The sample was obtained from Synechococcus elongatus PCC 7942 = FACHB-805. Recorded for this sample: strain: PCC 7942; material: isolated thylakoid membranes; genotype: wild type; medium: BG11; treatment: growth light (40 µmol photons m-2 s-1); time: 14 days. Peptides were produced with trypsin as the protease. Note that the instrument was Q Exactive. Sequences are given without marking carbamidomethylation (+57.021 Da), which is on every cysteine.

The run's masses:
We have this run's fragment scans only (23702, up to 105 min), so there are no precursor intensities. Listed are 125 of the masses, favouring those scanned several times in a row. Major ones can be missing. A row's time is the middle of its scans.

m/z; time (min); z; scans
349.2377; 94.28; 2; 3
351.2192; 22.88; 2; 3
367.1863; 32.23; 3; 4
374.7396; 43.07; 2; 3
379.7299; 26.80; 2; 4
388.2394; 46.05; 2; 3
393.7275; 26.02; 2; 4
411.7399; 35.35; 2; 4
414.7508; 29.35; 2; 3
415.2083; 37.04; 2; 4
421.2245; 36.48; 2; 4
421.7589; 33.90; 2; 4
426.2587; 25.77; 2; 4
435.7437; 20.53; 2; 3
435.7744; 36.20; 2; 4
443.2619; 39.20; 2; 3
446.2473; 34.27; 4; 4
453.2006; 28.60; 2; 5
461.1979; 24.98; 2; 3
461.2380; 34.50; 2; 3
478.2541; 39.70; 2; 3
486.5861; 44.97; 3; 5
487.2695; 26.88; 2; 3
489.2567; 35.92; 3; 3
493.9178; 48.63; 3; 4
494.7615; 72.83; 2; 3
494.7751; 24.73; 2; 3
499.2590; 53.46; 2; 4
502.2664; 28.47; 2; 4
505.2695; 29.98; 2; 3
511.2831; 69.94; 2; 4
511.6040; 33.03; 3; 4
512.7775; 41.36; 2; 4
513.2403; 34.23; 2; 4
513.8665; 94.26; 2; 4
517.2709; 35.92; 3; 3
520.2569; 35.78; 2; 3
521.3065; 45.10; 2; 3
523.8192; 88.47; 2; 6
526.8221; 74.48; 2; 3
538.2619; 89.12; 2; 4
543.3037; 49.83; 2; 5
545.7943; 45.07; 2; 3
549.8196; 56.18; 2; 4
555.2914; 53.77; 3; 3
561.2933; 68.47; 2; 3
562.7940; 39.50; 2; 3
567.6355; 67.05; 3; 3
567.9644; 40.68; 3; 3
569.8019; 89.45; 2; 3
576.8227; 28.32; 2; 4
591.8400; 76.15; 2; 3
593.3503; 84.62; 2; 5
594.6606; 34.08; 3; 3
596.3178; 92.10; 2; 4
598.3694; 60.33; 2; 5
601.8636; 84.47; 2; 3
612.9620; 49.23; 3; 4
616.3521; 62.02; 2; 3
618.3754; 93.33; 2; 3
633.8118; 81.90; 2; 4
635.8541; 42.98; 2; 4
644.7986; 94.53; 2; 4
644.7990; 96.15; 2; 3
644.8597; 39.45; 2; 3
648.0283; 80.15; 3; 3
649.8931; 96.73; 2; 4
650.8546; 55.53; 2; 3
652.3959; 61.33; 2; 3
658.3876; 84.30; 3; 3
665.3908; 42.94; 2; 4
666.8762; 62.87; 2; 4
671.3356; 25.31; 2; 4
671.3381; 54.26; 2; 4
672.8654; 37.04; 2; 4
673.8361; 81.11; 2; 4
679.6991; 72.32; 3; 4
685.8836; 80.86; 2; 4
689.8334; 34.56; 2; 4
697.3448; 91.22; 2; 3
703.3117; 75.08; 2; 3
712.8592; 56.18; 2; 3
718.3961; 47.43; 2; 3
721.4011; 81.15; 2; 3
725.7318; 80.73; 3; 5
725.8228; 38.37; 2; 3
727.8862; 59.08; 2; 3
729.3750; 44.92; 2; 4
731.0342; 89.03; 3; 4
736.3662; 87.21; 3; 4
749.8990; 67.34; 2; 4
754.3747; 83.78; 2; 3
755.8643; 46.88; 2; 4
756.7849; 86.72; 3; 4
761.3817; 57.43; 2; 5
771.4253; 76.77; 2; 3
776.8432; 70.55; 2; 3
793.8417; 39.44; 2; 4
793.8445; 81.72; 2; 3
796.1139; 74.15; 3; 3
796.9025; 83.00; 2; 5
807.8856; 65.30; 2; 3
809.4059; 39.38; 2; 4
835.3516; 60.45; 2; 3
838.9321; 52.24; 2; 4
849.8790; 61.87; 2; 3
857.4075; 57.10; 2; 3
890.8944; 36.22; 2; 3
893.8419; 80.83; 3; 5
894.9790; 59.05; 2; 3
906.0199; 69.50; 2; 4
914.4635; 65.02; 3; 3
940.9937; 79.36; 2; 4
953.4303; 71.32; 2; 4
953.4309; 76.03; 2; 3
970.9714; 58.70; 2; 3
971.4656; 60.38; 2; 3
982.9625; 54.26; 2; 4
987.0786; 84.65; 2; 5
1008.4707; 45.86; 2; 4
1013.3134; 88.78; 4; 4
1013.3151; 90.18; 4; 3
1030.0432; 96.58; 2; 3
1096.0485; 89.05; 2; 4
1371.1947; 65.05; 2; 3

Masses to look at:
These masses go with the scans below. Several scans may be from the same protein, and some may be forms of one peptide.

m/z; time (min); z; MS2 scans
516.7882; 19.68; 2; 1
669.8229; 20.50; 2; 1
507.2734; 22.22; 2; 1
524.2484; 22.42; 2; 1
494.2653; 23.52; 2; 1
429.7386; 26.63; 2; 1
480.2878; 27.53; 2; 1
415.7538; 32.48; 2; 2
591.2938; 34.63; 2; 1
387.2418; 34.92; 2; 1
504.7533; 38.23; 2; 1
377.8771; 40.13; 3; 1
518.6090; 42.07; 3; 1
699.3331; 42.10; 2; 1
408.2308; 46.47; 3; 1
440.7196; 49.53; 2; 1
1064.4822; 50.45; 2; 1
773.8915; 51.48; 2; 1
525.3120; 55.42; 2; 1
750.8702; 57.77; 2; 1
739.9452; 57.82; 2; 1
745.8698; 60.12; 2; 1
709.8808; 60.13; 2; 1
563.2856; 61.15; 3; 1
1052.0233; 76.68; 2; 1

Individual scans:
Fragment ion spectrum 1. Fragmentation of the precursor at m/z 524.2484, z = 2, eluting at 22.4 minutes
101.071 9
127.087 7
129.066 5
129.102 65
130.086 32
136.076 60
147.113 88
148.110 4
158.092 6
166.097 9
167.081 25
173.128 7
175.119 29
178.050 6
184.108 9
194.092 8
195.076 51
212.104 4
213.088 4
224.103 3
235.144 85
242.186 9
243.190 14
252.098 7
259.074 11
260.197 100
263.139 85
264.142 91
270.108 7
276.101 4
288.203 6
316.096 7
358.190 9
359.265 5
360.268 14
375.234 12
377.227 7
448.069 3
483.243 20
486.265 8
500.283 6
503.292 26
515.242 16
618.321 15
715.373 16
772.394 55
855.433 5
Possible identities:
1. QM(+15.99)GPDQSLR (99%)
Protein: Aminopeptidase N (Synpcc7942_1136, Q31P53)
Fragment ions:
772.394	y7
175.119	y1
503.292	y4
715.373	y6
515.242	precursor-H2O^2+
618.321	y5
375.234	y3
259.074	b2-NH3
358.190	y6^2+
101.071	a1
486.265	y4-NH3
270.108	int. GPD
316.096	b3-NH3
158.092	y1-NH3
288.203	y2
855.433	y8-CH4SO
276.101	b2
212.104	b2-CH4SO

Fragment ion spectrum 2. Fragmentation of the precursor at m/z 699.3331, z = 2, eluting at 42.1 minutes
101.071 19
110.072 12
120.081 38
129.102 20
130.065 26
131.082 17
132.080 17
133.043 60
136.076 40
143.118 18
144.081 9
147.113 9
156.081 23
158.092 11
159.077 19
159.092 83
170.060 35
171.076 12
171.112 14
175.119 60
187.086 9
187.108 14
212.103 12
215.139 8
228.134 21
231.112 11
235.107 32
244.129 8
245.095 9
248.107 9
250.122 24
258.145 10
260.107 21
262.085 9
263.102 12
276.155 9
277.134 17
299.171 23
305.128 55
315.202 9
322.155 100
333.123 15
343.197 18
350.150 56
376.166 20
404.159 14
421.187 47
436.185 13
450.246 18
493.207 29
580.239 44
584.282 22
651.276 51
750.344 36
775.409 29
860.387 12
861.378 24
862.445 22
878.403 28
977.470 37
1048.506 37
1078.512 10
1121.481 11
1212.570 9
Possible identities:
1. WYAVQVASGCEK (99%)
Protein: Transcription termination/antitermination protein NusG (nusG, Q31QK2)
Fragment ions:
322.155	a2
159.092	Imm-W
133.043	Imm-C(cam)
350.150	b2
651.276	y6
421.187	b3
580.239	y5
136.076	Imm-Y
977.470	y9
1048.506	y10
750.344	y7
235.107	int. YA
493.207	y4
878.403	y8
861.378	y8-NH3
299.171	int. AVQ
228.134	int. VQ
129.102	y1-H2O
101.071	Imm-Q
159.077	int. AS
143.118	int. AV-CO
131.082	int. AS-CO
171.112	int. AV
436.185	y3
860.387	y8-H2O
258.145	y2-H2O
147.113	y1
276.155	y2

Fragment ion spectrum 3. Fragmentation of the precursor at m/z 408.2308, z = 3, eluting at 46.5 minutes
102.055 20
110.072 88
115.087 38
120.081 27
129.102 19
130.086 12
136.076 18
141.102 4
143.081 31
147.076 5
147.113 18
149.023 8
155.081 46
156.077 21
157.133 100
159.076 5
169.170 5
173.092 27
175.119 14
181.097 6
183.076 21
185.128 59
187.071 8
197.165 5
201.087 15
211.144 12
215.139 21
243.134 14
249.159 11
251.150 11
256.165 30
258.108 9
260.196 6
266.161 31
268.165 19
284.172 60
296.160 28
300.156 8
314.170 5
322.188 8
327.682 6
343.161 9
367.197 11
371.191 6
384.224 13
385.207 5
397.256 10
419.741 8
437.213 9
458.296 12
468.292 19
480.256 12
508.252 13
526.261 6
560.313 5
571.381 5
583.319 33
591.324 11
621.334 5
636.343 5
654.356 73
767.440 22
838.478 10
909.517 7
Possible identities:
1. EAIAALADALHK (99%)
Protein: Aminopeptidase N (Synpcc7942_1136, Q31P53)
Fragment ions:
157.133	int. AI-CO
110.072	Imm-H
654.356	y6
284.172	y2
185.128	int. AI
115.087	int. AA-CO
583.319	y5
143.081	int. AA
266.161	y2-H2O
256.165	int. AIA
296.160	b3-H2O
173.092	a2
767.440	y7
183.076	b2-H2O
102.055	a1
129.102	y1-H2O
468.292	y4
147.113	y1
201.087	b2
384.224	y7^2+
130.086	y1-NH3
251.150	int. LH
367.197	b4-H2O
838.478	y8
397.256	y3
437.213	int. DALH
258.108	int. ADA
187.071	int. AD
419.741	y8^2+
322.188	int. ALH
300.156	int. LAD
909.517	y9
371.191	int. ALAD
327.682	y6^2+
385.207	b4
314.170	b3
636.343	y6-H2O
159.076	int. AD-CO

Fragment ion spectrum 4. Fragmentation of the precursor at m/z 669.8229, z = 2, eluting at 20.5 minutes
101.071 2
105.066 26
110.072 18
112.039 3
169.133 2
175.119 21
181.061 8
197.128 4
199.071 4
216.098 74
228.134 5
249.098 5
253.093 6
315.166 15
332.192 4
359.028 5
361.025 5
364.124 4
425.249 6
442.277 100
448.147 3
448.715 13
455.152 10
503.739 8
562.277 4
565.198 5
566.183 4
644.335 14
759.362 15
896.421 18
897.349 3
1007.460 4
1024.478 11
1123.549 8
Possible identities:
1. SQVQHDSDPVAR (99%)
Protein: Aminopeptidase N (Synpcc7942_1136, Q31P53)
Fragment ions:
442.277	y4
216.098	b2
175.119	y1
896.421	y8
110.072	Imm-H
759.362	y7
315.166	b3
644.335	y6
448.715	y8^2+
1024.478	y9
455.152	int. HDSD
1123.549	y10
503.739	y9-H2O^2+
425.249	y4-NH3
253.093	int. HD
228.134	int. QV
562.277	y10^2+
199.071	b2-NH3
197.128	int. PV
1007.460	y9-NH3
101.071	Imm-Q
169.133	int. PV-CO

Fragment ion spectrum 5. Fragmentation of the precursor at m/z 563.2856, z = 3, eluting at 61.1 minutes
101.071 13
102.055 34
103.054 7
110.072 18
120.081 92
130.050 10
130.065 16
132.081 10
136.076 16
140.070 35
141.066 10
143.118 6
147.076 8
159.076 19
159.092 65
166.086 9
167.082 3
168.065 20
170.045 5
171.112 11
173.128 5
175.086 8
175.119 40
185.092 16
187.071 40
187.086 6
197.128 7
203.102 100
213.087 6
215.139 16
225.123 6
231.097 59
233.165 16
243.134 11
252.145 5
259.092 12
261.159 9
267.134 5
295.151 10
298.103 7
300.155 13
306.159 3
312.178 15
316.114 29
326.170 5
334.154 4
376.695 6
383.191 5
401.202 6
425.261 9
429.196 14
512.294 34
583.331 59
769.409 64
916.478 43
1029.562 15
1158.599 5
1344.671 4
Possible identities:
1. TELGEELFWASIHR (99%)
Protein: Aminopeptidase N (Synpcc7942_1136, Q31P53)
Fragment ions:
203.102	a2
120.081	Imm-F
159.092	Imm-W
769.409	y6
231.097	b2
583.331	y5
916.478	y7
175.119	y1
187.071	int. GE
102.055	Imm-E
512.294	y4
316.114	int. GEE
159.076	int. AS
110.072	Imm-H
215.139	int. EL-CO
233.165	int. LF-CO
1029.562	y8
312.178	y2
429.196	int. ELGE
300.155	int. ELG
259.092	int. EE
243.134	int. EL
171.112	int. LG
141.066	int. AS-H2O
295.151	y2-NH3
261.159	int. LF
425.261	y3
298.103	int. GEE-H2O
376.695	y6-NH3^2+
213.087	b2-H2O
225.123	int. EL-H2O
401.202	b4
143.118	int. LG-CO
383.191	b4-H2O
1158.599	y9
326.170	b3-H2O
334.154	int. FW
1344.671	y11
306.159	int. FW-CO

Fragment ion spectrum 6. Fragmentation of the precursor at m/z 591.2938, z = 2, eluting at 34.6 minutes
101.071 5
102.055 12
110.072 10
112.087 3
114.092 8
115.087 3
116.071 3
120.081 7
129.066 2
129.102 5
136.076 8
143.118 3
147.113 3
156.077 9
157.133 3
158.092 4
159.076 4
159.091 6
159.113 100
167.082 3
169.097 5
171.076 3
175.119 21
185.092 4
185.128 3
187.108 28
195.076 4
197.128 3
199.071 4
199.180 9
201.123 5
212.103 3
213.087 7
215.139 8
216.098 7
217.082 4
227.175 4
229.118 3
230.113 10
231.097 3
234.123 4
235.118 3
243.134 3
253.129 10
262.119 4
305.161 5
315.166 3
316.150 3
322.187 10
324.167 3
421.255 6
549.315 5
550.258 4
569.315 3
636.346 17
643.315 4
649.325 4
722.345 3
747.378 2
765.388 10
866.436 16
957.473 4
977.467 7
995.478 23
Possible identities:
1. SVETESQVFR (99%)
Protein: Aminopeptidase N (Synpcc7942_1136, Q31P53)
Fragment ions:
159.113	a2
187.108	b2
995.478	y8
175.119	y1
636.346	y5
866.436	y7
102.055	Imm-E
322.187	y2
765.388	y6
213.087	int. ET-H2O
120.081	Imm-F
216.098	int. SQ
977.467	y8-H2O
421.255	y3
169.097	b2-H2O
201.123	int. VE-CO
101.071	Imm-Q
549.315	y4
305.161	y2-NH3
158.092	y1-NH3
199.071	int. ES-H2O
217.082	int. ES
231.097	int. ET
229.118	int. VE
316.150	b3
112.087	Imm-R-NH3
315.166	int. SQV
747.378	y6-H2O

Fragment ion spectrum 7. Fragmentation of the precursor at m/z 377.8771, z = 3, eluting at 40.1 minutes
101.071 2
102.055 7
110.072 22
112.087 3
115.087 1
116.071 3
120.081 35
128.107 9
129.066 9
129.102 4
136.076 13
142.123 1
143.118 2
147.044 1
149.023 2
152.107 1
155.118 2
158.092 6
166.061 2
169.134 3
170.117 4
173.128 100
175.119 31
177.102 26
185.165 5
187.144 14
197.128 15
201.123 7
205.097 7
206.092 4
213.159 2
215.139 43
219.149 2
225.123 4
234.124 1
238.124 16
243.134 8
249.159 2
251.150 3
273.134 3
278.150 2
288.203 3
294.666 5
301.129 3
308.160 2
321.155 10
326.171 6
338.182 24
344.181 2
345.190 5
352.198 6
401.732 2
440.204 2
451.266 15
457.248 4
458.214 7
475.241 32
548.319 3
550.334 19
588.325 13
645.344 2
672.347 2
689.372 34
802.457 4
Possible identities:
1. SLEITIHYR (99%)
Protein: Aminopeptidase N (Synpcc7942_1136, Q31P53)
Fragment ions:
173.128	a2
215.139	int. IT
689.372	y5
475.241	y3
175.119	y1
338.182	y2
110.072	Imm-H
238.124	y3^2+
197.128	int. IT-H2O
187.144	int. IT-CO
136.076	Imm-Y
588.325	y4
321.155	y2-NH3
243.134	int. LE
201.123	b2
458.214	y3-NH3
102.055	Imm-E
326.171	int. EIT-H2O
352.198	int. TIH
158.092	y1-NH3
345.190	y5^2+
294.666	y4^2+
225.123	int. LE-H2O
457.248	y7-H2O^2+
802.457	y6
301.129	int. HY
251.150	int. IH
112.087	Imm-R-NH3
273.134	int. HY-CO
672.347	y5-NH3
401.732	y6^2+
344.181	int. EIT

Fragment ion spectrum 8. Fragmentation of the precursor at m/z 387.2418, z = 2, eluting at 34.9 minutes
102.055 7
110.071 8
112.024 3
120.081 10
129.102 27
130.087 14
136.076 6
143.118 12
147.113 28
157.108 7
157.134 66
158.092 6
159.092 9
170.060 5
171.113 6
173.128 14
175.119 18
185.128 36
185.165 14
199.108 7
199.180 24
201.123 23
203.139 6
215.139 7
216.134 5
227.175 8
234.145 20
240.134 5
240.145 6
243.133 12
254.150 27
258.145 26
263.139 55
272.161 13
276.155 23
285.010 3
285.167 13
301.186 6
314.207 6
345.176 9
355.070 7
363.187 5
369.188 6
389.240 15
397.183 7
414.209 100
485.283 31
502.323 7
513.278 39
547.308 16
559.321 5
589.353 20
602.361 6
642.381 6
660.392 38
Possible identities:
1. LLALESK (98%)
Protein: Aminopeptidase N (Synpcc7942_1136, Q31P53)
Fragment ions:
660.392	y6
147.113	y1
129.102	y1-H2O
199.180	a2
234.145	y2
547.308	y5
130.087	y1-NH3
345.176	y3-H2O
227.175	b2
102.055	Imm-E
642.381	y6-H2O
363.187	y3
216.134	y2-H2O

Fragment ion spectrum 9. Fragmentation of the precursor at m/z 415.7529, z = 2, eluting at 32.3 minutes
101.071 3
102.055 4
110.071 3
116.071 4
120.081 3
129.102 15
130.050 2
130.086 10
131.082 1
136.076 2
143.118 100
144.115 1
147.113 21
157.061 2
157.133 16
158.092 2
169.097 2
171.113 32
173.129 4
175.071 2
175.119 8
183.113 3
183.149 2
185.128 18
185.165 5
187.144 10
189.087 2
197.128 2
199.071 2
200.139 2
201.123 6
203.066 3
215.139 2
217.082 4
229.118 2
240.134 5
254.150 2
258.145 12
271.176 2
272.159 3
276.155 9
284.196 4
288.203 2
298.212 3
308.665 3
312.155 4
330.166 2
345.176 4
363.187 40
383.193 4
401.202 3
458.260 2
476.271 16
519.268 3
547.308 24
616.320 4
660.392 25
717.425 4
Possible identities:
1. LGLTDLAK (90%)
Protein: Rubrerythrin (Synpcc7942_1649, Q31MP0)
Fragment ions:
143.118	a2
171.113	b2
660.392	y6
547.308	y5
147.113	y1
185.128	int. LA
157.133	int. LA-CO
129.102	y1-H2O
130.086	y1-NH3
187.144	int. LT-CO
201.123	y2-NH3
217.082	int. TD
312.155	int. LTD-H2O
284.196	b3
272.159	int. GLT
401.202	int. TDLA
189.087	int. TD-CO
229.118	int. DL
254.150	int. GLT-H2O
199.071	int. TD-H2O
330.166	int. LTD
197.128	int. LT-H2O
200.139	y2-H2O
215.139	int. LT

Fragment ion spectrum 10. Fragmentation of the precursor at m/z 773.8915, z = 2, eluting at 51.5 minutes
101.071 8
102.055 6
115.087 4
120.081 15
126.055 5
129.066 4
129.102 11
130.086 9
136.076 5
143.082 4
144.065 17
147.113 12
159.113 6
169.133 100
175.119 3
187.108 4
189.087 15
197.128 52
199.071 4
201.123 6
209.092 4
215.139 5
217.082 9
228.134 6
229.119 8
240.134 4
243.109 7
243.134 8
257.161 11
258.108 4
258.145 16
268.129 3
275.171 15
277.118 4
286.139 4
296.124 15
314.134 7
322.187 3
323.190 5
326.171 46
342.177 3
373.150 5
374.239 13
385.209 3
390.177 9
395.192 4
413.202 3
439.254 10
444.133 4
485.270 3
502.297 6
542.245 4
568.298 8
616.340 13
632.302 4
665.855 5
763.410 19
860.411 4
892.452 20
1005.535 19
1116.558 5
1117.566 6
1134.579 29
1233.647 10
Possible identities:
1. DTPVELEFNQVQK (99%)
Protein: Transcription termination/antitermination protein NusG (nusG, Q31QK2)
Fragment ions:
169.133	int. PV-CO
197.128	int. PV
326.171	int. PVE
1134.579	y9
892.452	y7
1005.535	y8
763.410	y6
258.145	y2-NH3
120.081	Imm-F
296.124	b3-H2O
189.087	a2
275.171	y2
374.239	y3
616.340	y5
147.113	y1
257.161	y2-H2O
129.102	y1-H2O
1233.647	y10
439.254	int. PVEL
217.082	b2
130.086	y1-NH3
390.177	int. FNQ
101.071	Imm-Q
568.298	int. PVELE
229.119	int. VE
243.134	int. EL
243.109	int. NQ
314.134	b3
1117.566	y9-H2O isotope
201.123	int. VE-CO
102.055	Imm-E
502.297	y4
228.134	int. QV
665.855	y11^2+
1116.558	y9-H2O
215.139	int. EL-CO
199.071	b2-H2O
395.192	b4-H2O
286.139	a3
542.245	b5
277.118	int. EF
385.209	a4
413.202	b4
485.270	y4-NH3
342.177	int. NQV

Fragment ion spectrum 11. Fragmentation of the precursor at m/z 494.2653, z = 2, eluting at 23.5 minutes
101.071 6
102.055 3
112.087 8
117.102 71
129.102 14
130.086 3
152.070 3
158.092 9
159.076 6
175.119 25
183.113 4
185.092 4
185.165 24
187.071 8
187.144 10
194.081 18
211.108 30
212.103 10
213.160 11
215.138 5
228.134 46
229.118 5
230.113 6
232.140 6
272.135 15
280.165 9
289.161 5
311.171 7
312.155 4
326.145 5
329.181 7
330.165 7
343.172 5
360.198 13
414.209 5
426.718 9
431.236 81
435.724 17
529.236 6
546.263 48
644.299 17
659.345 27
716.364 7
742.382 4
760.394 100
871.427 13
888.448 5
Possible identities:
1. VQTLDAANR (99%)
Protein: Transcription termination/antitermination protein NusG (nusG, Q31QK2)
Fragment ions:
760.394	y7
431.236	y4
546.263	y5
228.134	b2
211.108	b2-NH3
659.345	y6
175.119	y1
435.724	y8-H2O^2+
272.135	y2-NH3
360.198	y3
871.427	y8-NH3
212.103	int. QT-H2O
187.144	int. TL-CO
158.092	y1-NH3
187.071	int. DA
112.087	Imm-R-NH3
330.165	int. TLD
311.171	b3-H2O
329.181	b3
101.071	Imm-Q
159.076	int. DA-CO
230.113	int. QT
529.236	y5-NH3
289.161	y2
888.448	y8
414.209	y4-NH3
215.138	int. TL
229.118	int. LD
343.172	y3-NH3
742.382	y7-H2O
312.155	b3-NH3

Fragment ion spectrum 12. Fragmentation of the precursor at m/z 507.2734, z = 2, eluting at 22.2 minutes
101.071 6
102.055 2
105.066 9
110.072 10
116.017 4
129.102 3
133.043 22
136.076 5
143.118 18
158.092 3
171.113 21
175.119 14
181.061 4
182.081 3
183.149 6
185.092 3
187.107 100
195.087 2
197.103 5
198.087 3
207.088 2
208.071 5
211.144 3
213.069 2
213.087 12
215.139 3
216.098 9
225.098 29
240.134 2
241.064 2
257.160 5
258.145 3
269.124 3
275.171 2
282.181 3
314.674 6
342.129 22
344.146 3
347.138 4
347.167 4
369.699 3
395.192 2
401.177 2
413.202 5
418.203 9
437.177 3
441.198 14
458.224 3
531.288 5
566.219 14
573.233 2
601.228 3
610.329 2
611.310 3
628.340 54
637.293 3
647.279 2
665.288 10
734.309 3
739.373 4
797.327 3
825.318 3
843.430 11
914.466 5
Possible identities:
1. VASQPIAGDR (99%)
Protein: Aminopeptidase N (Synpcc7942_1136, Q31P53)
Fragment ions:
628.340	y6
171.113	b2
143.118	a2
175.119	y1
843.430	y8
418.203	y4
314.674	y6^2+
101.071	Imm-Q
914.466	y9
531.288	y5
347.167	y3
739.373	y7-NH3
158.092	y1-NH3
282.181	int. PIA
369.699	y7-H2O^2+
258.145	b3
611.310	y6-NH3
401.177	y4-NH3
610.329	y6-H2O
240.134	b3-H2O

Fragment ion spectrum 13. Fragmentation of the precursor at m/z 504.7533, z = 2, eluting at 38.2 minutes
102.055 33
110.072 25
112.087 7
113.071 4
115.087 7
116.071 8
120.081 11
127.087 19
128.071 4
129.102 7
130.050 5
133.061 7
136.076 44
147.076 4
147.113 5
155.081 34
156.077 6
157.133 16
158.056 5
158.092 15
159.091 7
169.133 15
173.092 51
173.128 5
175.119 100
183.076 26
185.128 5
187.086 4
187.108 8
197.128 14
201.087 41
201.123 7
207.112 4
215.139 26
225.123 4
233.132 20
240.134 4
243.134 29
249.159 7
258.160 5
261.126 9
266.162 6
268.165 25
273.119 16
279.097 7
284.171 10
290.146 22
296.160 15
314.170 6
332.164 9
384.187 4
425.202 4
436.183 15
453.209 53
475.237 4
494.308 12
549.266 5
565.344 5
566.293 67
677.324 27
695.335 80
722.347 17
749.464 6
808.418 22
Possible identities:
1. EAIELYDR (99%)
Protein: Aminopeptidase N (Synpcc7942_1136, Q31P53)
Fragment ions:
175.119	y1
695.335	y5
566.293	y4
453.209	y3
173.092	a2
136.076	Imm-Y
201.087	b2
102.055	a1
243.134	int. IE
677.324	y5-H2O
183.076	b2-H2O
215.139	int. IE-CO
808.418	y6
290.146	y2
273.119	y2-NH3
157.133	int. AI-CO
436.183	y3-NH3
296.160	b3-H2O
158.092	y1-NH3
112.087	Imm-R-NH3
279.097	int. YD
314.170	b3
185.128	int. AI
549.266	y4-NH3
225.123	int. IE-H2O
425.202	b4-H2O

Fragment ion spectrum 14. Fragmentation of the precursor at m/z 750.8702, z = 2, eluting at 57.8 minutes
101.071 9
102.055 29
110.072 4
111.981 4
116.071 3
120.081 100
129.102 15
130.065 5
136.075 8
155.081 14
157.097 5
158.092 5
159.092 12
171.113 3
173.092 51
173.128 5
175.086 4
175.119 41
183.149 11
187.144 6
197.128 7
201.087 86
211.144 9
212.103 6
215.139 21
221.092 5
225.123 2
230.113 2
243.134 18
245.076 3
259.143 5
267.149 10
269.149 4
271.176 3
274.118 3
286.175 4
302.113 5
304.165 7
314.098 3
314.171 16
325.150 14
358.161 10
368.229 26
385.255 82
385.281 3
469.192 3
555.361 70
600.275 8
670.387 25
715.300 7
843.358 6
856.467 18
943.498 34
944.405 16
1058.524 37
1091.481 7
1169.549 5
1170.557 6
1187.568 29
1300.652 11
Possible identities:
1. AELEDSWDGIPIR (99%)
Protein: Aminopeptidase N (Synpcc7942_1136, Q31P53)
Fragment ions:
201.087	b2
385.255	y3
555.361	y5
173.092	a2
175.119	y1
1058.524	y9
943.498	y8
102.055	Imm-E
1187.568	y10
368.229	y3-NH3
670.387	y6
215.139	int. EL-CO
243.134	int. EL
856.467	y7
314.171	b3
159.092	Imm-W
1300.652	y11
183.149	int. IP-CO
358.161	int. LED
211.144	int. IP
1170.557	y10-H2O isotope
1169.549	y10-H2O
158.092	y1-NH3
302.113	int. WD
286.175	a3
171.113	int. GI
271.176	y2-NH3
274.118	int. SW
245.076	int. ED
225.123	int. EL-H2O

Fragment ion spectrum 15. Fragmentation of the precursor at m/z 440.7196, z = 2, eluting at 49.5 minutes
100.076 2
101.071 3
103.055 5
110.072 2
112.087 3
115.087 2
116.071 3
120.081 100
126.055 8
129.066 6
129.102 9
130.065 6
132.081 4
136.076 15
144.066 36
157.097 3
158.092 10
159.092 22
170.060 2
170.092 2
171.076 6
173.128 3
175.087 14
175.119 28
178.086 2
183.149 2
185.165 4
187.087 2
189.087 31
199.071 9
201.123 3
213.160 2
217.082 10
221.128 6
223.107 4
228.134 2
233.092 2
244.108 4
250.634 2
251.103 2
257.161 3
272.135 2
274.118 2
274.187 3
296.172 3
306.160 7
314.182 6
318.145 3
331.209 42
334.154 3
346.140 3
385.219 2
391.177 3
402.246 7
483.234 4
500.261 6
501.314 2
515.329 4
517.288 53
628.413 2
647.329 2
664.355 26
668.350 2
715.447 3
Possible identities:
1. DTFWGVR (95%)
Protein: Aminopeptidase N (Synpcc7942_1136, Q31P53)
Fragment ions:
120.081	Imm-F
517.288	y4
331.209	y3
189.087	a2
175.119	y1
664.355	y5
159.092	Imm-W
217.082	b2
158.092	y1-NH3
199.071	b2-H2O
129.102	int. GV-CO
306.160	int. FW-CO
314.182	y3-NH3
500.261	y4-NH3
244.108	int. WG
112.087	Imm-R-NH3
346.140	b3-H2O
334.154	int. FW
391.177	int. FWG
257.161	y2-NH3
274.187	y2
157.097	int. GV
250.634	y4-NH3^2+
647.329	y5-NH3
Probable second peptide in the scan: YSLLGGLR, 2+, precursor 439.76. Ions: b2 251.103, y4 402.246, y5 515.329, y6 628.413, y7 715.447

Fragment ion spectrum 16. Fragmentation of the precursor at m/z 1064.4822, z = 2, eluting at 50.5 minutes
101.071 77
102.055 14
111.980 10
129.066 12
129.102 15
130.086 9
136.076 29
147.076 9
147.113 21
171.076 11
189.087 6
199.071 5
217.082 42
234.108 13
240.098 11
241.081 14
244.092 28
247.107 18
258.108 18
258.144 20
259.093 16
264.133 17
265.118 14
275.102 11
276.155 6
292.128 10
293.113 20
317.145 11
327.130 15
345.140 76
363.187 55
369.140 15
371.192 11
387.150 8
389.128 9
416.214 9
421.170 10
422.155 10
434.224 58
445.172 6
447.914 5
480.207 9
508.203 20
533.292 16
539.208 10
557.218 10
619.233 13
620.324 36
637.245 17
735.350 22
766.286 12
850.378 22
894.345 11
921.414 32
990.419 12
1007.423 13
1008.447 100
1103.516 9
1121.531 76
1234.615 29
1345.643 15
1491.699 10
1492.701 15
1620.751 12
Possible identities:
1. TDQYEEQLLSADDSVASEK (99%)
Protein: Transcription termination/antitermination protein NusG (nusG, Q31QK2)
Fragment ions:
1008.447	y10
101.071	Imm-Q
345.140	b3
1121.531	y11
434.224	y4
363.187	y3
217.082	b2
620.324	y6
921.414	y9
136.076	Imm-Y
1234.615	y12
244.092	int. DQ
850.378	y8
735.350	y7
147.113	y1
293.113	int. YE
258.144	y2-H2O
508.203	b4
258.108	int. EQ
264.133	int. QY-CO
637.245	b5
533.292	y5
259.093	int. EE
129.102	y1-H2O
369.140	int. EEQ-H2O
1345.643	y13-NH3
327.130	b3-H2O
265.118	int. YE-CO
102.055	Imm-E
241.081	int. EE-H2O
619.233	b5-H2O
1007.423	b8
766.286	b6
1620.751	y15
894.345	b7
275.102	int. YE-H2O
240.098	int. EQ-H2O
371.192	int. EQL
317.145	a3
422.155	int. YEE
421.170	int. QYE
292.128	int. QY
389.128	int. SADD
480.207	a4
130.086	y1-NH3
1103.516	y11-H2O
416.214	y4-H2O
387.150	int. EEQ
276.155	y2
189.087	a2
199.071	b2-H2O

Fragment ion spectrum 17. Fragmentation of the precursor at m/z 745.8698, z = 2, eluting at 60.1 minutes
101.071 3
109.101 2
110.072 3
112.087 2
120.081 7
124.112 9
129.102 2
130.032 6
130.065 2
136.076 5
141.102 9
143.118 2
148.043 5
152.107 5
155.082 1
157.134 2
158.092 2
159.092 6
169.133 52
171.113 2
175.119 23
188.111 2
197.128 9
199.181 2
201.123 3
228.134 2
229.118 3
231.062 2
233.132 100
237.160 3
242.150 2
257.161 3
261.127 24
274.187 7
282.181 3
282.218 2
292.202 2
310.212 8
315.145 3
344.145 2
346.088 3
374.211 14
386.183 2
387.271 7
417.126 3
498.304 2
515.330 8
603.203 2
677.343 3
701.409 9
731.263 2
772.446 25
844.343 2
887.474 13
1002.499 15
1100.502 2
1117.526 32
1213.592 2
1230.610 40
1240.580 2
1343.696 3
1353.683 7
Possible identities:
1. M(+15.99)ILDDDAWQIVR (99%)
Protein: Transcription termination/antitermination protein NusG (nusG, Q31QK2)
Fragment ions:
233.132	a2
1230.610	y10
1117.526	y9
772.446	y6
261.127	b2
175.119	y1
1002.499	y8
374.211	b3
887.474	y7
197.128	b2-CH4SO
701.409	y5
515.330	y4
310.212	b3-CH4SO
387.271	y3
274.187	y2
159.092	Imm-W
417.126	int. DDDA
229.118	int. LD
315.145	int. WQ
101.071	Imm-Q
346.088	int. DDD
1343.696	y11
201.123	int. LD-CO
257.161	y2-NH3
386.183	int. AWQ
158.092	y1-NH3
1213.592	y10-NH3
498.304	y4-NH3
242.150	int. QI
231.062	int. DD
344.145	int. LDD
112.087	Imm-R-NH3
1100.502	y9-NH3

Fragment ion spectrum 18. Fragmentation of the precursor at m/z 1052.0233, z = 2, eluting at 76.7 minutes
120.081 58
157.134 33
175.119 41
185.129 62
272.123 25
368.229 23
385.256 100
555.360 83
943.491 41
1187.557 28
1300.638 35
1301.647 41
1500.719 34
Relative to scan 14, the neutral mass is about 602.31 Da heavier. The peaks in common include that scan's y1, y3, y5, y8, y10 and y11.
Possible identities:
1. LAVGDFAELEDSWDGIPIR (90%)
Protein: Aminopeptidase N (Synpcc7942_1136, Q31P53)
Fragment ions:
385.256	y3
555.360	y5
185.129	b2
120.081	Imm-F
943.491	y8
175.119	y1
1301.647	y11 isotope
1300.638	y11
1500.719	y13
157.134	a2
1187.557	y10
272.123	int. VGD
368.229	y3-NH3

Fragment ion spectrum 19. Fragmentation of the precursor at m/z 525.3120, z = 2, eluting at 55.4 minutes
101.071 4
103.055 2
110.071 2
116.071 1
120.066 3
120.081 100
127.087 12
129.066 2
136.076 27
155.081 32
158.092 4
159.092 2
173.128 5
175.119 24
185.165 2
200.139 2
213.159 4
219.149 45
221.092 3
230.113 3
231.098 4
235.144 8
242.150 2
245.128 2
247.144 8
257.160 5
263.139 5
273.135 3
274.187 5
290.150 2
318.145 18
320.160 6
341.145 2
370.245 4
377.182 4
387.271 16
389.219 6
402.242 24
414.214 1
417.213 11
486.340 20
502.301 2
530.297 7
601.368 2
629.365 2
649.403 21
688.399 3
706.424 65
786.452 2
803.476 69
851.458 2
Possible identities:
1. VFPGYVLVR (99%)
Protein: Transcription termination/antitermination protein NusG (nusG, Q31QK2)
Fragment ions:
120.081	Imm-F
803.476	y7
706.424	y6
219.149	a2
155.081	int. PG
136.076	Imm-Y
175.119	y1
402.242	y7^2+
649.403	y5
486.340	y4
318.145	int. PGY
387.271	y3
127.087	int. PG-CO
417.213	int. PGYV
247.144	b2
235.144	int. YV-CO
530.297	int. PGYVL
320.160	int. GYV
263.139	int. YV
274.187	y2
257.160	y2-NH3
158.092	y1-NH3
213.159	int. VL
370.245	y3-NH3
221.092	int. GY
786.452	y7-NH3
185.165	int. VL-CO
629.365	int. PGYVLV
245.128	int. FP

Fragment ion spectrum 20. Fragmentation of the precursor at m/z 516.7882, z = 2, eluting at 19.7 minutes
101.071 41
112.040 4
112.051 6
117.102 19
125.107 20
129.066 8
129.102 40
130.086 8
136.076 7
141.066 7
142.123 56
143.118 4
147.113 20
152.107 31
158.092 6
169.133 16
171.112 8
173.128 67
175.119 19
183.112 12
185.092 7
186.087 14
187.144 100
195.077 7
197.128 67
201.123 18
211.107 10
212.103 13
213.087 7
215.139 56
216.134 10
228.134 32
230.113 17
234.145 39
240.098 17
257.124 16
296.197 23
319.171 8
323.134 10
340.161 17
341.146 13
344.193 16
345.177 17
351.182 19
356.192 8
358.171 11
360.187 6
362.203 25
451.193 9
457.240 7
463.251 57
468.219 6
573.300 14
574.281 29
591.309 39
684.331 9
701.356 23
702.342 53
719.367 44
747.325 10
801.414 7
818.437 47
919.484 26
Possible identities:
1. LTVQQTQSK (99%)
Protein: Aminopeptidase N (Synpcc7942_1136, Q31P53)
Fragment ions:
187.144	a2
197.128	b2-H2O
173.128	int. TV-CO
463.251	y4
215.139	b2
702.342	y6-NH3
818.437	y7
719.367	y6
101.071	Imm-Q
129.102	y1-H2O
234.145	y2
591.309	y5
228.134	int. VQ
574.281	y5-NH3
919.484	y8
362.203	y3
296.197	b3-H2O
701.356	y6-H2O
147.113	y1
351.182	y6-H2O^2+
201.123	int. TV
230.113	int. QT
340.161	int. QQT-H2O
345.177	y3-NH3
257.124	int. QQ
344.193	y3-H2O
573.300	y5-H2O
212.103	int. QT-H2O
183.112	int. TV-H2O
358.171	int. QQT
216.134	y2-H2O
130.086	y1-NH3
356.192	int. VQQ
801.414	y7-NH3
457.240	int. TVQQ
360.187	y6^2+

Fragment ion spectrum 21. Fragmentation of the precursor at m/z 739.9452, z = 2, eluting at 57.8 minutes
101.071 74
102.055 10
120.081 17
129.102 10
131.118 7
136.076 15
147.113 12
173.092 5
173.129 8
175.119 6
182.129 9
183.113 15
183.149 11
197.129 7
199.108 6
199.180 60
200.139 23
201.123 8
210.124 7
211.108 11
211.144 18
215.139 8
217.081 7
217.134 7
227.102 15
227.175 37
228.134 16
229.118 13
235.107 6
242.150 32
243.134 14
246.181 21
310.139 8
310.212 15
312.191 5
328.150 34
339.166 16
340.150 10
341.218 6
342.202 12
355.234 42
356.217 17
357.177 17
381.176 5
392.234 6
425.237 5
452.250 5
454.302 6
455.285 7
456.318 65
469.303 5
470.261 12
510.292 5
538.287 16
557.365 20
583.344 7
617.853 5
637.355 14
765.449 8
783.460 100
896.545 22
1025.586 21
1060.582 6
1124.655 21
Possible identities:
1. ILQVEIPETPIVK (99%)
Protein: Transcription termination/antitermination protein NusG (nusG, Q31QK2)
Fragment ions:
783.460	y7
101.071	Imm-Q
456.318	y4
199.180	a2
355.234	b3
227.175	b2
328.150	int. PET
242.150	int. LQ
200.139	int. QV-CO
896.545	y8
1025.586	y9
246.181	y2
1124.655	y10
557.365	y5
211.144	int. IP
357.177	int. QVE
228.134	int. QV
538.287	int. PETPI
339.166	int. QVE-H2O
310.212	int. PIV
227.102	int. PE
637.355	int. PETPIV
243.134	int. EI
229.118	int. VE
147.113	y1
342.202	int. VEI
470.261	int. LQVE
183.149	int. IP-CO
211.108	int. VE-H2O
102.055	Imm-E
129.102	y1-H2O
215.139	int. EI-CO
201.123	int. VE-CO
310.139	int. PET-H2O
765.449	y7-H2O
583.344	b5
199.108	int. TP
341.218	int. LQV
454.302	b4
392.234	y7^2+
312.191	int. TPI
617.853	y11-H2O^2+

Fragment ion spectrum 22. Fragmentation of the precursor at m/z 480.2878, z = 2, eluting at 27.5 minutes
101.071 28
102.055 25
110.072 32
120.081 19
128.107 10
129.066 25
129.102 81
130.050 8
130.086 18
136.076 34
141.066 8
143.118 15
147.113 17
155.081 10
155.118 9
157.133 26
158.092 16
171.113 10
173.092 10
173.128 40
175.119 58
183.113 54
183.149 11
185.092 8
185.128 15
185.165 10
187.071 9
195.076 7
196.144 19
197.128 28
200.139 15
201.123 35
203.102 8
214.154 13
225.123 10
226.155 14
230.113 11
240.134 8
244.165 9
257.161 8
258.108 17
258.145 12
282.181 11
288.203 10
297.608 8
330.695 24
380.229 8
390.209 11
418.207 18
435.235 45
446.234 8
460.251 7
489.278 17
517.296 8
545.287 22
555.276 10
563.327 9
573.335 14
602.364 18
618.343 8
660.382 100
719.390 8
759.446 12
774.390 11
Possible identities:
1. VTVPKPYR (80%)
2. none of these (20%)
Protein: Aminopeptidase N (Synpcc7942_1136, Q31P53), if the peptide is right
Fragment ions:
660.382	y5
175.119	y1
183.113	b2-H2O
435.235	y3
173.128	a2
201.123	b2
136.076	Imm-Y
330.695	y5^2+
418.207	y3-NH3
158.092	y1-NH3
759.446	y6
282.181	b3-H2O
563.327	y4
380.229	y6^2+

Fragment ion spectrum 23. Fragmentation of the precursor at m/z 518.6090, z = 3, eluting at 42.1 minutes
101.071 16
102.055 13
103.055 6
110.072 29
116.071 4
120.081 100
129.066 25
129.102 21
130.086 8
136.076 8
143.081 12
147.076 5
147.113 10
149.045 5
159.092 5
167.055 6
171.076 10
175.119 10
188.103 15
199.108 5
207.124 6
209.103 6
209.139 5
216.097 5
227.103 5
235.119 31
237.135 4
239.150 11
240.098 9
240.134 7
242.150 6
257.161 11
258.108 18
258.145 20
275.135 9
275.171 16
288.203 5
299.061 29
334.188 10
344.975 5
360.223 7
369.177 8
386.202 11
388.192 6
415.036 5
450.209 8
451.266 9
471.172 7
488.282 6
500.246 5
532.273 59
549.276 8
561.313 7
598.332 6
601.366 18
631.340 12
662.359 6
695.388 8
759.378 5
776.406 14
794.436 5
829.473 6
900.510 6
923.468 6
Possible identities:
1. NTPHVINFVGAEQK (99%)
Protein: Transcription termination/antitermination protein NusG (nusG, Q31QK2)
Fragment ions:
120.081	Imm-F
532.273	y5
235.119	int. PH
110.072	Imm-H
129.066	int. GA
129.102	y1-H2O
258.145	y2-NH3
258.108	int. EQ
101.071	Imm-Q
275.171	y2
188.103	a2
776.406	b7
102.055	Imm-E
631.340	y6
386.202	y3-H2O
257.161	y2-H2O
334.188	int. PHV
147.113	y1
240.098	int. EQ-H2O
450.209	b4
549.276	b5
130.086	y1-NH3
561.313	int. PHVIN
662.359	b6
207.124	int. PH-CO
923.468	b8
199.108	int. TP
759.378	b7-NH3
216.097	b2
209.139	int. HV-CO
237.135	int. HV

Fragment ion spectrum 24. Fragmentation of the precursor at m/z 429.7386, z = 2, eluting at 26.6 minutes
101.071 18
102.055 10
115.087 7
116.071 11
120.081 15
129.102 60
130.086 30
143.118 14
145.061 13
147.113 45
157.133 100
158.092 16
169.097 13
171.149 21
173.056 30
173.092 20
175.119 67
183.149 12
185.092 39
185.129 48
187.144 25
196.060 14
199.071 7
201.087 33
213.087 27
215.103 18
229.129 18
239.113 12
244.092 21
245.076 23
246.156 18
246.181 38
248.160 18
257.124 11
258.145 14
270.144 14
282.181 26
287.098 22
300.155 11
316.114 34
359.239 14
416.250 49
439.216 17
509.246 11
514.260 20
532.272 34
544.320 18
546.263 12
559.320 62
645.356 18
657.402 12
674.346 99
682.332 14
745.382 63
Possible identities:
1. LADEAIAR (99%)
Protein: Aminopeptidase N (Synpcc7942_1136, Q31P53)
Fragment ions:
157.133	a2
674.346	y6
175.119	y1
745.382	y7
559.320	y5
185.129	b2
316.114	int. ADE
246.156	y2
229.129	y2-NH3
158.092	y1-NH3
359.239	y3
300.155	b3
102.055	Imm-E

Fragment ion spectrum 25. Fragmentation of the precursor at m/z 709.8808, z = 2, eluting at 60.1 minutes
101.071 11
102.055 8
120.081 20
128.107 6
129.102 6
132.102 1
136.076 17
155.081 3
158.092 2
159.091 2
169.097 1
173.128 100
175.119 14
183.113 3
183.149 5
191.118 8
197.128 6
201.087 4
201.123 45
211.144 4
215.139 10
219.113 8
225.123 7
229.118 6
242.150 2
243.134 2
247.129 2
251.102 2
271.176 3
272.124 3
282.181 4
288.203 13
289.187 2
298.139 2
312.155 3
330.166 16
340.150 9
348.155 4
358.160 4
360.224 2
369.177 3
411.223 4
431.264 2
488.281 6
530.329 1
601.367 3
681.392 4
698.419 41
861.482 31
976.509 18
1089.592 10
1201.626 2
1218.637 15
Possible identities:
1. TVELDYPLAELR (99%)
Protein: Aminopeptidase N (Synpcc7942_1136, Q31P53)
Fragment ions:
173.128	a2
201.123	b2
698.419	y6
861.482	y7
976.509	y8
136.076	Imm-Y
330.166	b3
1218.637	y10
175.119	y1
288.203	y2
215.139	int. EL-CO
1089.592	y9
340.150	int. ELD-H2O
102.055	Imm-E
225.123	int. EL-H2O
229.118	int. VE
488.281	y4
183.149	int. PL-CO
201.087	int. AE
681.392	y6-NH3
211.144	int. PL
282.181	int. PLA
358.160	int. ELD
411.223	int. PLAE
183.113	b2-H2O
601.367	y5
312.155	b3-H2O
271.176	y2-NH3
158.092	y1-NH3
243.134	int. EL

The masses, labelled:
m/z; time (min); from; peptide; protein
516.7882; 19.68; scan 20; LTVQQTQSK; Aminopeptidase N (Q31P53)
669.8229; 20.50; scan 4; SQVQHDSDPVAR; Aminopeptidase N (Q31P53)
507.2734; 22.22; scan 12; VASQPIAGDR; Aminopeptidase N (Q31P53)
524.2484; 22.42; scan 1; QM(+15.99)GPDQSLR; Aminopeptidase N (Q31P53)
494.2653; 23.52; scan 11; VQTLDAANR; nusG
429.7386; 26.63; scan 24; LADEAIAR; Aminopeptidase N (Q31P53)
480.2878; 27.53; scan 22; VTVPKPYR (uncertain); Aminopeptidase N (Q31P53), if the peptide is right
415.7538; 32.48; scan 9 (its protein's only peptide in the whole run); LGLTDLAK; Rubrerythrin (Q31MP0) (rests on one peptide)
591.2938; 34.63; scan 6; SVETESQVFR; Aminopeptidase N (Q31P53)
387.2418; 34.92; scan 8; LLALESK; Aminopeptidase N (Q31P53)
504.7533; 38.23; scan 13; EAIELYDR; Aminopeptidase N (Q31P53)
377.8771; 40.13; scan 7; SLEITIHYR; Aminopeptidase N (Q31P53)
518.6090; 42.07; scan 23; NTPHVINFVGAEQK; nusG
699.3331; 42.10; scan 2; WYAVQVASGCEK; nusG
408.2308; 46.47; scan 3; EAIAALADALHK; Aminopeptidase N (Q31P53)
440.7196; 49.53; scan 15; DTFWGVR; Aminopeptidase N (Q31P53)
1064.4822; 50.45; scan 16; TDQYEEQLLSADDSVASEK; nusG
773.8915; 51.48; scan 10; DTPVELEFNQVQK; nusG
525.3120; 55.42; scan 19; VFPGYVLVR; nusG
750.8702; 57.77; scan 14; AELEDSWDGIPIR; Aminopeptidase N (Q31P53)
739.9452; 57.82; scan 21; ILQVEIPETPIVK; nusG
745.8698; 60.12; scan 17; M(+15.99)ILDDDAWQIVR; nusG
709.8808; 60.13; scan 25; TVELDYPLAELR; Aminopeptidase N (Q31P53)
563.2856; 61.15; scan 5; TELGEELFWASIHR; Aminopeptidase N (Q31P53)
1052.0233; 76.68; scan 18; LAVGDFAELEDSWDGIPIR; Aminopeptidase N (Q31P53)

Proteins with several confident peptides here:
- Scans 1, 3, 4, 5, 6, 7, 8, 12, 13, 14, 15, 18, 20, 24 and 25: 15 peptides of Aminopeptidase N (Synpcc7942_1136, Q31P53). These scans cover residues 112-120, 214-232, 387-394, 409-422, 480-488, 511-520, 552-575, 589-607, 681-690, 819-826, 830-838 and 858-864 of its 865 residues. Scan 22 may belong here too.
- Scans 2, 10, 11, 16, 17, 19, 21 and 23: 8 peptides of Transcription termination/antitermination protein NusG (nusG, Q31QK2). These scans cover residues 2-20, 23-34, 44-65, 79-113 and 191-203 of its 205 residues.